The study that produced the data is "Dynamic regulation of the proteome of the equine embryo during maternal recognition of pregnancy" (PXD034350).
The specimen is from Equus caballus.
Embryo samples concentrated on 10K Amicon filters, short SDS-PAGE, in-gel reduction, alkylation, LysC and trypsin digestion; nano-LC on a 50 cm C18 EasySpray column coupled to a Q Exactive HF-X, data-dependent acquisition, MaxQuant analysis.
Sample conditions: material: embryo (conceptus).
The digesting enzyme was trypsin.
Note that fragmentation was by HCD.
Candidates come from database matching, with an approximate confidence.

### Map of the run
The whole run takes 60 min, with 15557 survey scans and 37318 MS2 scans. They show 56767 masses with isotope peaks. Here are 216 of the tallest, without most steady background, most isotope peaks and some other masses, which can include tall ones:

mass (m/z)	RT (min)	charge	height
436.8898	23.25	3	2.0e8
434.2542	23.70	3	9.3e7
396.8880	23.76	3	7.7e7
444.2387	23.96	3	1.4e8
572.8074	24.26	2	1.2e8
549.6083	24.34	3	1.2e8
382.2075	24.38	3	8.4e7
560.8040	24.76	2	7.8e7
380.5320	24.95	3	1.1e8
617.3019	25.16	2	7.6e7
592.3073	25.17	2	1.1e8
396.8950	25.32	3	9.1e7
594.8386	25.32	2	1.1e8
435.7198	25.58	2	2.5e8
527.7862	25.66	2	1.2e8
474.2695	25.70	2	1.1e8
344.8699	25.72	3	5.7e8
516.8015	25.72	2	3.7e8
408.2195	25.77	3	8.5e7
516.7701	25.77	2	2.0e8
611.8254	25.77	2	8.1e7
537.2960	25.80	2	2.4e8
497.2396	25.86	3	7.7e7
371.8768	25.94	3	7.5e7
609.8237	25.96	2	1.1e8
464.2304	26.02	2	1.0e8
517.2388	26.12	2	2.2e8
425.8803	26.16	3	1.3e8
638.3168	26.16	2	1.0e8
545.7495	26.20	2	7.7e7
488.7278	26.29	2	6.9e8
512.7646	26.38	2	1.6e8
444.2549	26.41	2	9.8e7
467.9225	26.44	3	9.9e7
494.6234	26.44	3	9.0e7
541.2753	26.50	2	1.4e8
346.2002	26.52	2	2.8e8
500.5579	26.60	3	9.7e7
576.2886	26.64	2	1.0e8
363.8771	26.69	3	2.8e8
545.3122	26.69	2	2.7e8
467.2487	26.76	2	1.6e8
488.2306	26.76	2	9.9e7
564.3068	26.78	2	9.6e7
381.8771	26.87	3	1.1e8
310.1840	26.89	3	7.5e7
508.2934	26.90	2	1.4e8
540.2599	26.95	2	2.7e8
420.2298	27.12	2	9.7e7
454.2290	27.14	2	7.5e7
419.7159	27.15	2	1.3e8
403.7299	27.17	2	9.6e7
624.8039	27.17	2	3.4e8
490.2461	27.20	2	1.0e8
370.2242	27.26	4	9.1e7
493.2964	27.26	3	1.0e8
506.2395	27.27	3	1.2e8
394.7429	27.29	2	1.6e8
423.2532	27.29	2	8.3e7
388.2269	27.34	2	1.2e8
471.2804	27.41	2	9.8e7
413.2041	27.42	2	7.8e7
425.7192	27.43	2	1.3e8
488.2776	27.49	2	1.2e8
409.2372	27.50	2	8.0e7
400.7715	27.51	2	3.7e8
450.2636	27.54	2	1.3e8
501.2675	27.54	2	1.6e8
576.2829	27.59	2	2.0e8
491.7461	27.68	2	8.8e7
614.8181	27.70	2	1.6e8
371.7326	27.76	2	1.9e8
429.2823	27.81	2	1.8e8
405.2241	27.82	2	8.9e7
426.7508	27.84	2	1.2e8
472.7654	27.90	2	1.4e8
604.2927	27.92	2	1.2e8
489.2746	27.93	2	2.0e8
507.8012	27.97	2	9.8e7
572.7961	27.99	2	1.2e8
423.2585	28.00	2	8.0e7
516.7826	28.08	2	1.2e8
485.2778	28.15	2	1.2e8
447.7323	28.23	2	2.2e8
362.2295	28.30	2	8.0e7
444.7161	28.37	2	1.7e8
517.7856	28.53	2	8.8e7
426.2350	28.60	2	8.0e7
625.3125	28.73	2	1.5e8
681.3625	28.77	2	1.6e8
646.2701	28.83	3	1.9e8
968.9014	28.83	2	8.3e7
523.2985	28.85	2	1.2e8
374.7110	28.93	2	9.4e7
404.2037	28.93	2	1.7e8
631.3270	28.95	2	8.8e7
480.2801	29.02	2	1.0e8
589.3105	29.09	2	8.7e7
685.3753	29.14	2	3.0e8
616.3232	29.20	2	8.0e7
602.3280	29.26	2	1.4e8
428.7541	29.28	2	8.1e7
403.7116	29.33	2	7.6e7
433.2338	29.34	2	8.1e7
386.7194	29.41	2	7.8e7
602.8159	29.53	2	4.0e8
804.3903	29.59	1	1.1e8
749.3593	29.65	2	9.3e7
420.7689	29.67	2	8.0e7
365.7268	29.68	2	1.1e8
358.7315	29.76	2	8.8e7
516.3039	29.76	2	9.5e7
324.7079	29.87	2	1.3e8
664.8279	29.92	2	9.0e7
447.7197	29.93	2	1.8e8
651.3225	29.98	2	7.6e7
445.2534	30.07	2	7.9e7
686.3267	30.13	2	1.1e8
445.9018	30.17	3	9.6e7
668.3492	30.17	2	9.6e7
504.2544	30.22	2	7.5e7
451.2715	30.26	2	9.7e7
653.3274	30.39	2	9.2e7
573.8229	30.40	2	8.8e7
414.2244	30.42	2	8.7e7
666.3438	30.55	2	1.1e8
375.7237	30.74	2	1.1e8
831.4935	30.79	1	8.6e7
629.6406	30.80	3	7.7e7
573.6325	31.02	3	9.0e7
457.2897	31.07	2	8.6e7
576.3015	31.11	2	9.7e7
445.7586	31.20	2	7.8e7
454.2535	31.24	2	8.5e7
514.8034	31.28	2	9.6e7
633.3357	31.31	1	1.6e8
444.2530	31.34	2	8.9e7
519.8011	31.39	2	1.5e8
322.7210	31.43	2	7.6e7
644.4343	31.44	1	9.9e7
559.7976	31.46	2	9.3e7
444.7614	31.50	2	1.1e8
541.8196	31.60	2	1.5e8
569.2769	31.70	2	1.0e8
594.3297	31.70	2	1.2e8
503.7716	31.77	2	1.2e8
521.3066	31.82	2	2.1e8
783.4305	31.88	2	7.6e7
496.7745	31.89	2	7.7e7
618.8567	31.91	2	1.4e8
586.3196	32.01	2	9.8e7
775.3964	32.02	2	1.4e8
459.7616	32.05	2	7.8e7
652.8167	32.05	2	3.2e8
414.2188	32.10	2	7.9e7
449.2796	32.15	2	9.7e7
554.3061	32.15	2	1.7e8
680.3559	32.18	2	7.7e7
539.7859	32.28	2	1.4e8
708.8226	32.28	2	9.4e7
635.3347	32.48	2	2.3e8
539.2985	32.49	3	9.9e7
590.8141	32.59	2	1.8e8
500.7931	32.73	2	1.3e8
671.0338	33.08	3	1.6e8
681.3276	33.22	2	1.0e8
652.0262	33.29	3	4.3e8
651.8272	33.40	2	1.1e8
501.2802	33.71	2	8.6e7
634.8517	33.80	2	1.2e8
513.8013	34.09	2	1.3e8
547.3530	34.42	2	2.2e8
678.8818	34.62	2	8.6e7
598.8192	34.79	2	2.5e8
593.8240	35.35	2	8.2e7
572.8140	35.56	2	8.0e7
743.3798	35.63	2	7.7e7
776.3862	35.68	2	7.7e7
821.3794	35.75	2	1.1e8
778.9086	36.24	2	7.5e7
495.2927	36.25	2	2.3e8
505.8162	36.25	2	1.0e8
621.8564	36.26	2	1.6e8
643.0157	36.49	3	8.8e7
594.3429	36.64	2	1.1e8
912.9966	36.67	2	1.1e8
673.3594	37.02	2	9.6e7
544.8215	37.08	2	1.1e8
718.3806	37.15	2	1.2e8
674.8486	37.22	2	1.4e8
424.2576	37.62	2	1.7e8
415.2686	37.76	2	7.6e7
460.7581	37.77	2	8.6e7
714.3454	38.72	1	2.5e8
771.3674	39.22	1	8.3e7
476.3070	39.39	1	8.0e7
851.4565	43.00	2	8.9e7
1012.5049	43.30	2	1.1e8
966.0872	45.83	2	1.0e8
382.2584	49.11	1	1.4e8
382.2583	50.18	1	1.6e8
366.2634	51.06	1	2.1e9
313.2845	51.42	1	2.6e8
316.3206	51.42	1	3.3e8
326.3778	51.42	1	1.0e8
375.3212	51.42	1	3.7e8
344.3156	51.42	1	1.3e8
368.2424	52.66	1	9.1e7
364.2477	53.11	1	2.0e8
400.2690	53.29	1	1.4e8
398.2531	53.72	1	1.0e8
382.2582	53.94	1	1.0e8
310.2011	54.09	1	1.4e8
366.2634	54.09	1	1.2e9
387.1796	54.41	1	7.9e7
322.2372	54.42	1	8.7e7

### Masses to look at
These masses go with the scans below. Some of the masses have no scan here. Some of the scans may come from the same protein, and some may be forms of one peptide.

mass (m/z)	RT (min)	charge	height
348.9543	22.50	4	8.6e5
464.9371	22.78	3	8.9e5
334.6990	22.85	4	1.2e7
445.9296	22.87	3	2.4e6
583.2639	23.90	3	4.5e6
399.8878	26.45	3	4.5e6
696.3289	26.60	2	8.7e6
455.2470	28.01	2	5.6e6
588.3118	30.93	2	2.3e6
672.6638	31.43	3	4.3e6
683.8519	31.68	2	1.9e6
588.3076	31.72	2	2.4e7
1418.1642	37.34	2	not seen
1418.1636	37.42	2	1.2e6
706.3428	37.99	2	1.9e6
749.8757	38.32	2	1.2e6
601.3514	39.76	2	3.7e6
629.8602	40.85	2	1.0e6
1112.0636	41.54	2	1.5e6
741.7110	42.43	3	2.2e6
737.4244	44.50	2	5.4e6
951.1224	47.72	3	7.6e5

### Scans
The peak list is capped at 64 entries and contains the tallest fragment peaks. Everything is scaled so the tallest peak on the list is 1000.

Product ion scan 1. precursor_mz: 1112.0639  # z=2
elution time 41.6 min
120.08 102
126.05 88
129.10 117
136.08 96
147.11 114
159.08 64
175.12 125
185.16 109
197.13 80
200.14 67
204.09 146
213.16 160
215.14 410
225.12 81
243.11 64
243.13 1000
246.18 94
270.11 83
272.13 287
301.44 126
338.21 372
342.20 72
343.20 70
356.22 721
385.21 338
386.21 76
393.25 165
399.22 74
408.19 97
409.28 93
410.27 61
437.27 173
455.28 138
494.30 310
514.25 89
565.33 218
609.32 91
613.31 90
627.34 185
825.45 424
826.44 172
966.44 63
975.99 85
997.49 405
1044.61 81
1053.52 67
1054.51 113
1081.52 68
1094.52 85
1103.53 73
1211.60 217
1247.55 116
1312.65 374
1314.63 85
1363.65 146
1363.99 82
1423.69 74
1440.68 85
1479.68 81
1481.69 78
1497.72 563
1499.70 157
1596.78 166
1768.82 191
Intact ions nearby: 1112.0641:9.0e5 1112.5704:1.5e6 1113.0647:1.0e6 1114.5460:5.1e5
Putative peptide: EILVGDVGQTVDD(+57.02)PYATFVK
Confidence: high
Peaks accounted for: 120.08 is F immonium, 129.10 is y1-H2O, 136.08 is Y immonium, 147.11 is y1, 185.16 is internal LV-CO, 213.16 is internal LV, 215.14 is a2, 225.12 is b2-H2O, 243.13 is b2, 246.18 is y2, 270.11 is internal D(+57.02)P, 272.13 is internal VGD, 338.21 is b3-H2O, 356.22 is b3, 385.21 is internal LVGD, 393.25 is y3, 437.27 is b4-H2O, 455.28 is b4, 494.30 is y4, 565.33 is y5, 609.32 is b6-H2O, 627.34 is b6, 825.45 is y7, 997.49 is y8, 1094.52 is y9-H2O, 1103.53 is prec-NH3 2+, 1211.60 is y10, 1312.65 is y11, 1423.69 is y12-NH3, 1440.68 is y12, 1497.72 is y13, 1596.78 is y14, 1768.82 is y16

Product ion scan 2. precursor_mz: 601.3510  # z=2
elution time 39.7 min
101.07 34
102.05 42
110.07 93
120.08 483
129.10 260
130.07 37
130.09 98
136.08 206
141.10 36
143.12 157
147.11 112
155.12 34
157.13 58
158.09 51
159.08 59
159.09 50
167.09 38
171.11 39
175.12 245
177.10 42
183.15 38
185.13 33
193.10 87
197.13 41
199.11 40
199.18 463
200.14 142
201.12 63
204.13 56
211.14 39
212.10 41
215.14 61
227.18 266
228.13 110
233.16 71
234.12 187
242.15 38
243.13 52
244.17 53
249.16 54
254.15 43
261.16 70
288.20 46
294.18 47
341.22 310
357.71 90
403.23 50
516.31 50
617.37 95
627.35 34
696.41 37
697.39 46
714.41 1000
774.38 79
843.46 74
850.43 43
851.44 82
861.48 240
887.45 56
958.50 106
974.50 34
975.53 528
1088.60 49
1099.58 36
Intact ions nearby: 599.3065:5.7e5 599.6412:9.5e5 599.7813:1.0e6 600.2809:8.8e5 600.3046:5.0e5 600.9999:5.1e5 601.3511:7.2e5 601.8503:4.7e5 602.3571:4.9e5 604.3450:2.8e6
Putative peptide: LLNFPTIVER
Confidence: very high
Peaks accounted for: 102.05 is E immonium, 120.08 is F immonium, 158.09 is y1-NH3, 171.11 is internal PT-CO, 175.12 is y1, 197.13 is internal TI-H2O, 199.11 is internal PT, 199.18 is a2, 200.14 is internal LN-CO, 215.14 is internal TI, 227.18 is b2, 228.13 is internal LN, 341.22 is b3, 357.71 is y6 2+, 403.23 is y3, 516.31 is y4, 617.37 is y5, 696.41 is y6-H2O, 697.39 is y6-NH3, 714.41 is y6, 843.46 is y7-H2O, 861.48 is y7, 958.50 is y8-NH3, 975.53 is y8, 1088.60 is y9

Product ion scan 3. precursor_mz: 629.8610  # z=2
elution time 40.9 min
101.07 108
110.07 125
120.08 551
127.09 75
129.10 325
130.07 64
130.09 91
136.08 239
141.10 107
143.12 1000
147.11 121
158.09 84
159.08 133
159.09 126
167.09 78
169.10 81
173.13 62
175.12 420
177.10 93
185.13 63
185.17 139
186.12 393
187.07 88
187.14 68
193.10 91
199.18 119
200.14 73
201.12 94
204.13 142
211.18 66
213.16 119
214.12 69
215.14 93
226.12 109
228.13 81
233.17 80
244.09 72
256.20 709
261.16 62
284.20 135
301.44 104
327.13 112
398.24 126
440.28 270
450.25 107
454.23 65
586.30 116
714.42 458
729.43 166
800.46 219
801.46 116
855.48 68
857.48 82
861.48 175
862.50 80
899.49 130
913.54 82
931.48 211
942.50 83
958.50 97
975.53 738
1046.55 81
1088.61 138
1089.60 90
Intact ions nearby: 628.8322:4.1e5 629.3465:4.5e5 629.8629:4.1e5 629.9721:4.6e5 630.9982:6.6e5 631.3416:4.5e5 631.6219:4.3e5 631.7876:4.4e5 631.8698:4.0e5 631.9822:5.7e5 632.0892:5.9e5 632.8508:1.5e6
Relative to scan 2, the neutral mass is about 57.02 Da heavier. The peaks in common include that scan's y1, y6, y7, y8 and y9. Shifted by that mass: that scan's b2 to 284.20, b3 to 398.24.
Putative peptide: (+57.02)-LLNFPTIVER
Confidence: moderate
Peaks accounted for: 120.08 is F immonium, 143.12 is a1, 158.09 is y1-NH3, 175.12 is y1, 185.17 is internal IV-CO, 187.14 is internal TI-CO, 200.14 is internal LN-CO, 213.16 is internal IV, 215.14 is internal TI, 228.13 is internal LN, 256.20 is a2, 284.20 is b2, 398.24 is b3, 714.42 is y6, 861.48 is y7, 958.50 is y8-NH3, 975.53 is y8, 1088.61 is y9

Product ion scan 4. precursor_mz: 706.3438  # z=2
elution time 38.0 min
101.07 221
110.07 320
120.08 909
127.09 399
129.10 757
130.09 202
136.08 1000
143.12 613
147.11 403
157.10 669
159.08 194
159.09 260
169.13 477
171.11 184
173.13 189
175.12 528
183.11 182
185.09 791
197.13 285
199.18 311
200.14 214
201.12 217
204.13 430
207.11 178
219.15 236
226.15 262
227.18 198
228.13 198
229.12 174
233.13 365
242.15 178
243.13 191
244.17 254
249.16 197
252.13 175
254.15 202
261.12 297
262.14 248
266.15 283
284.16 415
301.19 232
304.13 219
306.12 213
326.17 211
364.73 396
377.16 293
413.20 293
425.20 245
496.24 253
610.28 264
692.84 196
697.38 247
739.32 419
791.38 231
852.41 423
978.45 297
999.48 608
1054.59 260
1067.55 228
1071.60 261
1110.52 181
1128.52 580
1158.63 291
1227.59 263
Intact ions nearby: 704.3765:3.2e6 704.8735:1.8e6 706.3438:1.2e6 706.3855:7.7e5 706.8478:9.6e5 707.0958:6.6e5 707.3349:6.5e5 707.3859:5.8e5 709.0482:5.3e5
Putative peptide: SPVEFLENAYDK
Confidence: very high
Peaks accounted for: 120.08 is F immonium, 129.10 is y1-H2O, 130.09 is y1-NH3, 136.08 is Y immonium, 147.11 is y1, 157.10 is a2, 169.13 is internal PV-CO, 185.09 is b2, 197.13 is internal PV, 201.12 is internal VE-CO, 229.12 is internal VE, 243.13 is internal LE, 262.14 is y2, 266.15 is b3-H2O, 284.16 is b3, 326.17 is internal PVE, 413.20 is b4, 425.20 is y3, 496.24 is y4, 610.28 is y5, 739.32 is y6, 852.41 is y7, 999.48 is y8, 1110.52 is y9-H2O, 1128.52 is y9, 1227.59 is y10

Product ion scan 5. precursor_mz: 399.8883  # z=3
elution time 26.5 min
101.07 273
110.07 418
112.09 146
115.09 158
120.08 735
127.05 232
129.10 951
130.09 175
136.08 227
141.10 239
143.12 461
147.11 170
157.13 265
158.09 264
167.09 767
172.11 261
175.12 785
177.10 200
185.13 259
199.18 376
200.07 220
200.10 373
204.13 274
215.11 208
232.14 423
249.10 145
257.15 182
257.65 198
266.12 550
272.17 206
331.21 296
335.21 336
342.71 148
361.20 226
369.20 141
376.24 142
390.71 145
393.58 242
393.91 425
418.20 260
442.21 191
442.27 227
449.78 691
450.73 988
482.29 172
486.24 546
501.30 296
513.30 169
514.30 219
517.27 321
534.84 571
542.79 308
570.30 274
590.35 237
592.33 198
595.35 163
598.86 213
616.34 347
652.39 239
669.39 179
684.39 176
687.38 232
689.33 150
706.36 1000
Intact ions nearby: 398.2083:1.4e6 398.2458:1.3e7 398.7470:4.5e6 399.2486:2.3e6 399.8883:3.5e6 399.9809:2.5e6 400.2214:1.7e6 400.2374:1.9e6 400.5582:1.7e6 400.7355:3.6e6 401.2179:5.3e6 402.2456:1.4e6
Putative peptide: ILAH(+57.02)NNFVGR
Confidence: high
Peaks accounted for: 110.07 is H immonium, 112.09 is R-NH3 immonium, 120.08 is F immonium, 158.09 is y1-NH3, 175.12 is y1, 199.18 is a2, 215.11 is y2-NH3, 232.14 is y2, 331.21 is y3, 442.21 is y7-NH3 2+, 450.73 is y7 2+, 486.24 is y8 2+, 542.79 is y9 2+, 689.33 is y6-NH3, 706.36 is y6

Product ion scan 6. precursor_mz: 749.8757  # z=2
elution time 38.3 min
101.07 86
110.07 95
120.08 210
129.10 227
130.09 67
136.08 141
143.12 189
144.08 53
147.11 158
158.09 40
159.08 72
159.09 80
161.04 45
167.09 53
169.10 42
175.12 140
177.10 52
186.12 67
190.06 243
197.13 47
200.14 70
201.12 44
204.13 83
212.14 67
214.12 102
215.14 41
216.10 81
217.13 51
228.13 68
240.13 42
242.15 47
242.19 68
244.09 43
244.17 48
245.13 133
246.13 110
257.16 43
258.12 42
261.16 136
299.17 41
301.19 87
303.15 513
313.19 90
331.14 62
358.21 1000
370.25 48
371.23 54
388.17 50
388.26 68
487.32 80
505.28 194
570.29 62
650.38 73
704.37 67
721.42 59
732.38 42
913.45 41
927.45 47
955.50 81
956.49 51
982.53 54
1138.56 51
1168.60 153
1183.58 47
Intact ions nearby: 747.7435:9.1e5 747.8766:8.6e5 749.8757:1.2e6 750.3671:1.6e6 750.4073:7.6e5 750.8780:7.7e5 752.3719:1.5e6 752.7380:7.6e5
Putative peptide: (+57.02)-C(+57.02)IGENFAYVQIK
Confidence: moderate
Peaks accounted for: 101.07 is Q immonium, 120.08 is F immonium, 129.10 is y1-H2O, 130.09 is y1-NH3, 136.08 is Y immonium, 147.11 is y1, 190.06 is a1, 242.19 is y2-H2O, 303.15 is a2, 331.14 is b2, 370.25 is y3-H2O, 371.23 is y3-NH3, 388.17 is b3, 388.26 is y3, 487.32 is y4, 650.38 is y5, 721.42 is y6, 982.53 is y8, 1168.60 is y10

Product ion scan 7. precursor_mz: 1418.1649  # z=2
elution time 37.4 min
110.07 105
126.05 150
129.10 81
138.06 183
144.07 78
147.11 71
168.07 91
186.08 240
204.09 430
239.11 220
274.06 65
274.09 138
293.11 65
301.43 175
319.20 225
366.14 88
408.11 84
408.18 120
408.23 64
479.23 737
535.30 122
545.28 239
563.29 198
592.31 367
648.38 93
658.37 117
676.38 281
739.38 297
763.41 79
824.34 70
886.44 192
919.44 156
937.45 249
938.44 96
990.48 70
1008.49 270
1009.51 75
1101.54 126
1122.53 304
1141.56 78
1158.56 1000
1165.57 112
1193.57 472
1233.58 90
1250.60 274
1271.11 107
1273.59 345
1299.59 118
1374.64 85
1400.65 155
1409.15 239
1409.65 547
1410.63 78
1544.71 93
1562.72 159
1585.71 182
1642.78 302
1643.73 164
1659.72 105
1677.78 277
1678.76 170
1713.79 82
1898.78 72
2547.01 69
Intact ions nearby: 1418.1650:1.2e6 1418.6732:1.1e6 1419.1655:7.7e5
Putative peptide: HTGPGILS(+27.99)M(+15.99)ANAGPNTNGSQFFIC(+57.02)TAK
Confidence: moderate
Close rivals: HTGPGILSM(+15.99)ANAGPNT(+27.99)NGSQFFIC(+57.02)TAK (very low)
Peaks accounted for (first sequence): 110.07 is H immonium, 129.10 is y1-H2O, 147.11 is y1, 239.11 is b2, 319.20 is y3, 479.23 is y4, 535.30 is a6, 545.28 is b6-H2O, 563.29 is b6, 592.31 is y5, 648.38 is a7, 658.37 is b7-H2O, 676.38 is b7, 739.38 is y6, 886.44 is y7, 938.44 is b9, 1101.54 is y9, 1122.53 is b22 2+, 1158.56 is y10, 1193.57 is y22 2+, 1233.58 is b13-H2O, 1409.15 is prec-H2O 2+, 1409.65 is prec-NH3 2+, 1677.78 is b17

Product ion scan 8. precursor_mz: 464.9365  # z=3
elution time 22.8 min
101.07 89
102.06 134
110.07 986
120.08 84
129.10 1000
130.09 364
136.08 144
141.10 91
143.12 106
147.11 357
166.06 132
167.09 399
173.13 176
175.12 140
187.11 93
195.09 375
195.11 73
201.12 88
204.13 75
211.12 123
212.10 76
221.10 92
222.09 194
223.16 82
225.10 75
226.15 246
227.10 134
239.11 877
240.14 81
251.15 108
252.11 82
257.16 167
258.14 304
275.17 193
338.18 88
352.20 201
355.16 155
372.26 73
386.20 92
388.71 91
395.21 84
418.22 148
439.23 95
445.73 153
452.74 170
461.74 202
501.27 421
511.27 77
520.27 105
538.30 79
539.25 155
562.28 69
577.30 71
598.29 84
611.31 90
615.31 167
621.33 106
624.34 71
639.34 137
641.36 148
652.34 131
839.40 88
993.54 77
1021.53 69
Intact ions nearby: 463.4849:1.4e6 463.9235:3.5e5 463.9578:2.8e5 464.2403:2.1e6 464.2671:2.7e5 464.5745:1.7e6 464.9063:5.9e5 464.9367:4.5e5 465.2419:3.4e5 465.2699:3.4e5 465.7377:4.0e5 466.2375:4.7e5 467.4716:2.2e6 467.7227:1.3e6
Putative peptide: RLEIEH(+57.02)SVPKK
Confidence: moderate
Peaks accounted for: 102.06 is E immonium, 110.07 is H immonium, 129.10 is y1-H2O, 130.09 is y1-NH3, 147.11 is y1, 372.26 is y3, 418.22 is b6 2+, 452.74 is b7-H2O 2+, 461.74 is b7 2+, 624.34 is b5-NH3, 641.36 is b5, 993.54 is a8, 1021.53 is b8

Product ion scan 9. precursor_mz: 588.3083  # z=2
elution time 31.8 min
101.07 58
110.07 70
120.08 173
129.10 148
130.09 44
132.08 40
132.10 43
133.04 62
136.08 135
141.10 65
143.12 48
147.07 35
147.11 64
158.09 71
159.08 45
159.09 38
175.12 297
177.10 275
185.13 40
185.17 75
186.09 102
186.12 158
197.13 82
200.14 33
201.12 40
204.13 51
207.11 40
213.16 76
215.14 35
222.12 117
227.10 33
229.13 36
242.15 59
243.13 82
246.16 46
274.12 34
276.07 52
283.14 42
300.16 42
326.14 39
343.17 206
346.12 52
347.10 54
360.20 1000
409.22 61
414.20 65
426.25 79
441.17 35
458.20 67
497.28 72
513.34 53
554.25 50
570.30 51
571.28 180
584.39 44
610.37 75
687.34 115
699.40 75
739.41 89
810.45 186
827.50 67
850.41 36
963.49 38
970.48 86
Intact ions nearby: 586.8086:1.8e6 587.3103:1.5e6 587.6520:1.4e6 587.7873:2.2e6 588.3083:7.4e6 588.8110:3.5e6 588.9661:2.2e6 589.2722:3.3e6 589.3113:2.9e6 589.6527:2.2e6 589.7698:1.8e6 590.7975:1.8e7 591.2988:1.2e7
Putative peptide: (+57.02)-KITIADC(+57.02)GQI
Confidence: very low
Close rivals: K(+57.02)ITIADC(+57.02)GQI (very low)
Peaks accounted for (first sequence): 101.07 is Q immonium, 132.10 is y1, 133.04 is C(cam) immonium, 186.12 is b1, 242.15 is y2-H2O, 243.13 is y2-NH3, 300.16 is y3-NH3, 513.34 is b4, 699.40 is b6

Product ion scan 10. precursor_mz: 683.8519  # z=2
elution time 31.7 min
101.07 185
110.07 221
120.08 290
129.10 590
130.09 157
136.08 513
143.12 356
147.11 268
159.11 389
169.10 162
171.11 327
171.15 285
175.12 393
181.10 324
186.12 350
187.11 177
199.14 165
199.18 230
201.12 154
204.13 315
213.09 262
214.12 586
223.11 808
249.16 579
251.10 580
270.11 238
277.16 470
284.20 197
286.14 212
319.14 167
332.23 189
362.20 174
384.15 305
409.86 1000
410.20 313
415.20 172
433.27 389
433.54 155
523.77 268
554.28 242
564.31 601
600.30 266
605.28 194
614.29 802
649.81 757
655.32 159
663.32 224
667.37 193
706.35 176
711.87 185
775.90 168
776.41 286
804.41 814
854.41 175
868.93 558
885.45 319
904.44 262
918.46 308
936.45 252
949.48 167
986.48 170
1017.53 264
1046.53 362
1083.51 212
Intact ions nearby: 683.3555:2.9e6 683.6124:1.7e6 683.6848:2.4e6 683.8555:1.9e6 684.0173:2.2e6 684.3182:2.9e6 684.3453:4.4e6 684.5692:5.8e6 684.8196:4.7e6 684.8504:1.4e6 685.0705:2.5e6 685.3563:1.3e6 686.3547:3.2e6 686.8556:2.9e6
Putative peptide: AVLFC(+57.02)LSEDK(+57.02)K
Confidence: very low
Peaks accounted for: 120.08 is F immonium, 129.10 is y1-H2O, 130.09 is y1-NH3, 143.12 is a2, 147.11 is y1, 171.11 is b2, 284.20 is b3, 332.23 is y2, 663.32 is y5, 776.41 is y6, 936.45 is y7, 1083.51 is y8

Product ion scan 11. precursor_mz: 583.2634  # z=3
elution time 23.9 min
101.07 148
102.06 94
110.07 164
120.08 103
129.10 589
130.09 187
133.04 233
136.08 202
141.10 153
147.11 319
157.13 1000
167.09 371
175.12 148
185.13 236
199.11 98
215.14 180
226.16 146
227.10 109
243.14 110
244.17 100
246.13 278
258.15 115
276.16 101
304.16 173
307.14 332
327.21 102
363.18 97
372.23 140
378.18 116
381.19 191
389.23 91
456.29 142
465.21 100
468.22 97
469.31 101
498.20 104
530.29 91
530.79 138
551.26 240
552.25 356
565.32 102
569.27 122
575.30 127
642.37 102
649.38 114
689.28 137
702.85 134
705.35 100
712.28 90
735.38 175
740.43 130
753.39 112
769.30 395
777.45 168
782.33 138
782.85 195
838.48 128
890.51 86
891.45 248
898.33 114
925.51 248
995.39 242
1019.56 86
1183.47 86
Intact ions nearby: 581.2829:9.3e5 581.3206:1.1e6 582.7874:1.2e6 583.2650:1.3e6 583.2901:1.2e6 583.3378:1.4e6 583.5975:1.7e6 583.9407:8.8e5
Putative peptide: AISVH(+57.02)STPEGC(+57.02)SSAC(+57.02)K
Confidence: high
Peaks accounted for: 102.06 is E immonium, 110.07 is H immonium, 129.10 is y1-H2O, 130.09 is y1-NH3, 133.04 is C(cam) immonium, 147.11 is y1, 157.13 is a2, 185.13 is b2, 199.11 is internal TP, 227.10 is internal PE, 244.17 is a3, 307.14 is y2, 363.18 is internal SVH(+57.02)-H2O, 378.18 is y3, 381.19 is internal SVH(+57.02), 465.21 is y4, 468.22 is internal SVH(+57.02)S, 498.20 is y9 2+, 552.25 is y5, 565.32 is b5, 689.28 is y12 2+, 712.28 is y6, 735.38 is b7-H2O, 753.39 is b7, 769.30 is y7, 782.33 is y14 2+, 898.33 is y8, 995.39 is y9, 1183.47 is y11

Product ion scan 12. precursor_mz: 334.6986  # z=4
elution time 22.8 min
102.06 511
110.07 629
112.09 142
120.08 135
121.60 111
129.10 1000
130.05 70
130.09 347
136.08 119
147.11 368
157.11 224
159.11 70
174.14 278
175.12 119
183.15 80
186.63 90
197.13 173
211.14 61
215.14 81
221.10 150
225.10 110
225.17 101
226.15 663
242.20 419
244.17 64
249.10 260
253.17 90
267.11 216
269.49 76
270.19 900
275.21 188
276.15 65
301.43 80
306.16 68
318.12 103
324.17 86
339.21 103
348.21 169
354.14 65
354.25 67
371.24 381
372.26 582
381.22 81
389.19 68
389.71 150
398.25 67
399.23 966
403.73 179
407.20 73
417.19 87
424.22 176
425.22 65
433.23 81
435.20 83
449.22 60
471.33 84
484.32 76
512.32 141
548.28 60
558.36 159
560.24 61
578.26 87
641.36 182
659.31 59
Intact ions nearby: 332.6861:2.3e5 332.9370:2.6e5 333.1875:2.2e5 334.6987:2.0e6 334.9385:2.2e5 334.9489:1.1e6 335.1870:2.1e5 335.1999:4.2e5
Putative peptide: RLEIEHSVPKK
Confidence: very high
Peaks accounted for: 102.06 is E immonium, 110.07 is H immonium, 112.09 is R-NH3 immonium, 129.10 is y1-H2O, 130.09 is y1-NH3, 147.11 is y1, 186.63 is y3 2+, 197.13 is internal VP, 225.10 is internal HS, 226.15 is internal PK, 242.20 is a2, 249.10 is internal EH-H2O, 253.17 is b2-NH3, 267.11 is internal EH, 270.19 is b2, 275.21 is y2, 306.16 is internal HSV-H2O, 324.17 is internal HSV, 339.21 is y6-H2O 2+, 348.21 is y6 2+, 354.14 is internal EHS, 354.25 is y3-H2O, 371.24 is a3, 372.26 is y3, 381.22 is b3-H2O, 389.71 is b6 2+, 399.23 is b3, 403.73 is y7-H2O 2+, 424.22 is b7-H2O 2+, 433.23 is b7 2+, 471.33 is y4, 484.32 is a4, 512.32 is b4, 558.36 is y5, 641.36 is b5

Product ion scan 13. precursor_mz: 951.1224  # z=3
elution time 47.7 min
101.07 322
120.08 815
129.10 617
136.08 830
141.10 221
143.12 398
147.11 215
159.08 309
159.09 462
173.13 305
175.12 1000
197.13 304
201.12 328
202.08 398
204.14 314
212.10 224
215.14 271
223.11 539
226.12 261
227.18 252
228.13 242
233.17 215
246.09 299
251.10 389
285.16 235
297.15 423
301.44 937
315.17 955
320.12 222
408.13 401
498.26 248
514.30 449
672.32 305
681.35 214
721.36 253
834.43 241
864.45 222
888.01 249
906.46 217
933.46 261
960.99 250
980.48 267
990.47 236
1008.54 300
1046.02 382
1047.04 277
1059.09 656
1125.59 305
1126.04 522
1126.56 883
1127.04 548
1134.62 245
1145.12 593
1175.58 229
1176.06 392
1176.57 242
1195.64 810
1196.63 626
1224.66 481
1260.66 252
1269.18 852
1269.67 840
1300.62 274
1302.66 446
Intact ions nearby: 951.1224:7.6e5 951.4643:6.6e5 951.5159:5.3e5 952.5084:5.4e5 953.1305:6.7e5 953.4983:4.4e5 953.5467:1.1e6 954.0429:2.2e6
Putative peptide: SYSYVC(+57.02)GISSRDEPDWESLIFLAR at M+1
Confidence: high
Peaks accounted for: 120.08 is F immonium, 136.08 is Y immonium, 159.09 is W immonium, 175.12 is y1, 223.11 is a2, 251.10 is b2, 320.12 is b3-H2O, 960.99 is y16 2+, 1046.02 is y18 2+, 1126.04 is y19 2+, 1134.62 is y9, 1175.58 is y20 2+, 1300.62 is y22 2+

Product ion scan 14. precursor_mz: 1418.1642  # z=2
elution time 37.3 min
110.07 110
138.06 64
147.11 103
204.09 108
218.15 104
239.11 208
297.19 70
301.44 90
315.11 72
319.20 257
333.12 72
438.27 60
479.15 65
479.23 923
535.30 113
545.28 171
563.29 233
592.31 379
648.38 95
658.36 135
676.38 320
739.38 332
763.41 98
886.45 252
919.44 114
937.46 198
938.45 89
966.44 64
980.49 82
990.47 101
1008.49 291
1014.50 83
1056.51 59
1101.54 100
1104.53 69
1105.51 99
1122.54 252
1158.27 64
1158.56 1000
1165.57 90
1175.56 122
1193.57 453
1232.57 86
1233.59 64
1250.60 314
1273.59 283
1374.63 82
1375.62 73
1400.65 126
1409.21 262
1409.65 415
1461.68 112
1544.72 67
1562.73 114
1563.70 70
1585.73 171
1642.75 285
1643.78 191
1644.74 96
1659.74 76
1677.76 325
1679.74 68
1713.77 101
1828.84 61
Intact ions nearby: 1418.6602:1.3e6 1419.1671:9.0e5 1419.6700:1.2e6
Putative peptide: HTGPGILS(+27.99)M(+15.99)ANAGPNTNGSQFFIC(+57.02)TAK
Confidence: moderate
Close rivals: HTGPGILSM(+15.99)ANAGPNT(+27.99)NGSQFFIC(+57.02)TAK (very low)
Peaks accounted for (first sequence): 110.07 is H immonium, 147.11 is y1, 218.15 is y2, 239.11 is b2, 319.20 is y3, 333.12 is internal M(+15.99)AN, 479.23 is y4, 535.30 is a6, 545.28 is b6-H2O, 563.29 is b6, 592.31 is y5, 648.38 is a7, 658.36 is b7-H2O, 676.38 is b7, 739.38 is y6, 886.45 is y7, 938.45 is b9, 966.44 is b20-H2O 2+, 1014.50 is y8, 1101.54 is y9, 1105.51 is b11-H2O, 1158.56 is y10, 1193.57 is y22 2+, 1409.65 is prec-NH3 2+, 1563.70 is b16, 1659.74 is b17-H2O, 1677.76 is b17

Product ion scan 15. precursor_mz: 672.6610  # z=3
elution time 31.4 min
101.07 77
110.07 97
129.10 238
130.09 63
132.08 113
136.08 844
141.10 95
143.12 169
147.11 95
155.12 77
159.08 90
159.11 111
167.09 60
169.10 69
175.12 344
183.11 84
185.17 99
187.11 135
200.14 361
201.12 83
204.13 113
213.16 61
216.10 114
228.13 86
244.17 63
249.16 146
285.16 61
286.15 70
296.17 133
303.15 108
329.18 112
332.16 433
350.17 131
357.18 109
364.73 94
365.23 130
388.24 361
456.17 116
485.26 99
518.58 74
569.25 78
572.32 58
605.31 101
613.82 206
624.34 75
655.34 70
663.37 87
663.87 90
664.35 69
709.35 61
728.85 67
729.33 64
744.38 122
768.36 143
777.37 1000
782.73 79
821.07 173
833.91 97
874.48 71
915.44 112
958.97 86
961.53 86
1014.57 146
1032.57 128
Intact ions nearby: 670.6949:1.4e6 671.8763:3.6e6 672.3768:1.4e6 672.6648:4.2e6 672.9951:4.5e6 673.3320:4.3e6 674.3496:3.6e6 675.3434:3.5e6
Putative peptide: VSYIPDDQIAQGPEN(+0.98)GRR
Confidence: high
Peaks accounted for: 101.07 is Q immonium, 136.08 is Y immonium, 159.11 is a2, 169.10 is b2-H2O, 175.12 is y1, 187.11 is b2, 332.16 is b3-H2O, 350.17 is b3, 357.18 is internal DQI, 388.24 is y3, 456.17 is internal PDDQ, 485.26 is y4-H2O, 605.31 is y11-NH3 2+, 613.82 is y11 2+, 728.85 is y13 2+, 768.36 is y14-H2O 2+, 777.37 is y14 2+, 833.91 is y15 2+, 915.44 is y16 2+, 958.97 is y17 2+

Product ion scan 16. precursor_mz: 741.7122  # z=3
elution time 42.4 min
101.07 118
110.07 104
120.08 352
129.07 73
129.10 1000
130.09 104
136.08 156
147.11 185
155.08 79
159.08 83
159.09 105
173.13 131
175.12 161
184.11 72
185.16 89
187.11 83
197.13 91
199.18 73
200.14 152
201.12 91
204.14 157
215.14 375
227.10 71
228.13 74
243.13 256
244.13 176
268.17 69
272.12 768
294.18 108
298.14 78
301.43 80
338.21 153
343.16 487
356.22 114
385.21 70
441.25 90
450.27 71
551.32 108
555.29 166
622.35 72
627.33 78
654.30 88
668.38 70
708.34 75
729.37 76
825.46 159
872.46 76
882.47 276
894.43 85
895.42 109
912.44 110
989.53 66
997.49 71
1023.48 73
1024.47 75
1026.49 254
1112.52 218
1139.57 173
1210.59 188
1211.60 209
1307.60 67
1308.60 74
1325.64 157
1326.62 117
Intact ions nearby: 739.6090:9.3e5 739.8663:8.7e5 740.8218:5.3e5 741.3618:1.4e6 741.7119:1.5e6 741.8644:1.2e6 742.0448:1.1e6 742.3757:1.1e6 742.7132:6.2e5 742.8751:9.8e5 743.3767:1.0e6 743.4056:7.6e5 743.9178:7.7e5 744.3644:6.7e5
Putative peptide: unknown

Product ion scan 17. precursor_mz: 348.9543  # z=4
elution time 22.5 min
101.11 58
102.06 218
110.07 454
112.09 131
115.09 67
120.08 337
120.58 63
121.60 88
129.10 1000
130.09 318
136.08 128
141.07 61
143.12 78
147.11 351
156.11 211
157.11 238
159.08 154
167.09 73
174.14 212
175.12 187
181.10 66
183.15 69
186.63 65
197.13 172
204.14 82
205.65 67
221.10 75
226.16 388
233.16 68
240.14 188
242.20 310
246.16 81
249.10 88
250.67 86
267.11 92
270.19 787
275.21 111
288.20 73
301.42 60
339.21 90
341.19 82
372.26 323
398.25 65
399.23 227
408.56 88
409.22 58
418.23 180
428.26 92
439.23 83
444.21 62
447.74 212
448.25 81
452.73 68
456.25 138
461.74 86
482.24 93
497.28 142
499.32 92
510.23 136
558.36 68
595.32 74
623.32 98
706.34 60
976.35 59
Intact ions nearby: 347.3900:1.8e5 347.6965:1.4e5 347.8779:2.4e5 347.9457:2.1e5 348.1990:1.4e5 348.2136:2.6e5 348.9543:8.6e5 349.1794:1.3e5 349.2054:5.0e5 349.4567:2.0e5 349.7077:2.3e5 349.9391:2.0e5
Putative peptide: RLE(+57.02)IEHSVPKK
Confidence: very low
Close rivals: RLEIEH(+57.02)SVPKK (very low); RLEIE(+57.02)HSVPKK (very low); (+57.02)-RLEIEHSVPKK (very low)
Peaks accounted for (first sequence): 101.11 is K immonium, 102.06 is E immonium, 110.07 is H immonium, 112.09 is R-NH3 immonium, 129.10 is y1-H2O, 130.09 is y1-NH3, 147.11 is y1, 186.63 is y3 2+, 242.20 is a2, 270.19 is b2, 275.21 is y2, 339.21 is y6-H2O 2+, 372.26 is y3, 409.22 is b6-H2O 2+, 418.23 is b6 2+, 428.26 is a3, 439.23 is b3-NH3, 452.73 is b7-H2O 2+, 456.25 is b3, 461.74 is b7 2+, 558.36 is y5

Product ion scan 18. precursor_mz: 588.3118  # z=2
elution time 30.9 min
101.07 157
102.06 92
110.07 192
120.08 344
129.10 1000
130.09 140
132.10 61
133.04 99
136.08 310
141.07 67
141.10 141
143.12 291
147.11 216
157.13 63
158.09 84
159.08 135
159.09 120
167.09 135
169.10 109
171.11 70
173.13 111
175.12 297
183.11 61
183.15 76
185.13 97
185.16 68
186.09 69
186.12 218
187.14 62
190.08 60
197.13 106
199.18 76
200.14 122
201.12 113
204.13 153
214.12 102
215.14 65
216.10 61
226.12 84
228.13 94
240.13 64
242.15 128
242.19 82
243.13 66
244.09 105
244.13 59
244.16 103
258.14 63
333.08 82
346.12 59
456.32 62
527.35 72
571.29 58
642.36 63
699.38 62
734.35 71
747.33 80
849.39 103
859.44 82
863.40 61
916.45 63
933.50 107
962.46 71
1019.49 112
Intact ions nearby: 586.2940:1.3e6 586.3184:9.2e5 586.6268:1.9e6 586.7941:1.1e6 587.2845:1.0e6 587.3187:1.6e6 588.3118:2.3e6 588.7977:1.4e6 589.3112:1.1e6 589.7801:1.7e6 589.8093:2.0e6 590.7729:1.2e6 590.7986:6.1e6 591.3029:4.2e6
Putative peptide: KITIAD(+57.02)C(+57.02)GQI
Confidence: low
Peaks accounted for: 101.07 is Q immonium, 132.10 is y1, 133.04 is C(cam) immonium, 242.15 is y2-H2O, 242.19 is b2, 243.13 is y2-NH3, 456.32 is b4, 527.35 is b5, 916.45 is b8

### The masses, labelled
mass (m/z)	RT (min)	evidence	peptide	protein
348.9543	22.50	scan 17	RLE(+57.02)IEHSVPKK (only a guess)	IGF2BP1, if the peptide is right
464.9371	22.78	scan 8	RLEIEH(+57.02)SVPKK (uncertain)	IGF2BP1, if the peptide is right
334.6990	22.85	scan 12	RLEIEHSVPKK	IGF2BP1
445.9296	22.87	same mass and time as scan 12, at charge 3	RLEIEHSVPKK	IGF2BP1
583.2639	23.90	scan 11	AISVH(+57.02)STPEGC(+57.02)SSAC(+57.02)K	IGF2BP1
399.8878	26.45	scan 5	ILAH(+57.02)NNFVGR	IGF2BP1
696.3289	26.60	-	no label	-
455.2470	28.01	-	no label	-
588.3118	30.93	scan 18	KITIAD(+57.02)C(+57.02)GQI (only a guess)	PPIA, if the peptide is right
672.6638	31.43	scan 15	VSYIPDDQIAQGPEN(+0.98)GRR	IGF2BP1
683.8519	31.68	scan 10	AVLFC(+57.02)LSEDK(+57.02)K (only a guess)	CFL1, if the peptide is right
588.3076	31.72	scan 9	(+57.02)-KITIADC(+57.02)GQI (only a guess)	PPIA, if the peptide is right
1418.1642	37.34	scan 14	HTGPGILS(+27.99)M(+15.99)ANAGPNTNGSQFFIC(+57.02)TAK (site uncertain)	PPIA
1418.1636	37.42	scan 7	HTGPGILS(+27.99)M(+15.99)ANAGPNTNGSQFFIC(+57.02)TAK (uncertain)	PPIA, if the peptide is right
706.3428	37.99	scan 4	SPVEFLENAYDK	CYP51A1
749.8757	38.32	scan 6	(+57.02)-C(+57.02)IGENFAYVQIK (uncertain)	CYP51A1, if the peptide is right
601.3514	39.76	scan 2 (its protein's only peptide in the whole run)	LLNFPTIVER	GET3 (rests on one peptide)
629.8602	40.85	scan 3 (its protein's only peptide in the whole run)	(+57.02)-LLNFPTIVER (uncertain)	GET3, if the peptide is right (rests on one peptide)
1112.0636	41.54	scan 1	EILVGDVGQTVDD(+57.02)PYATFVK	CFL1
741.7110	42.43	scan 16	no label	-
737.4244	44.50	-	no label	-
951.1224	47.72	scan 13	SYSYVC(+57.02)GISSRDEPDWESLIFLAR at M+1	GMPS

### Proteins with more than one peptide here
- Scans 5, 11, 12 and 15: 4 peptides of Insulin-like growth factor 2 mRNA-binding protein 1 (IGF2BP1, A0A3Q2GZQ1). These scans cover residues 67-77, 151-168, 243-258 and 281-290 of its 577 residues. Scans 8 and 17 may belong here too.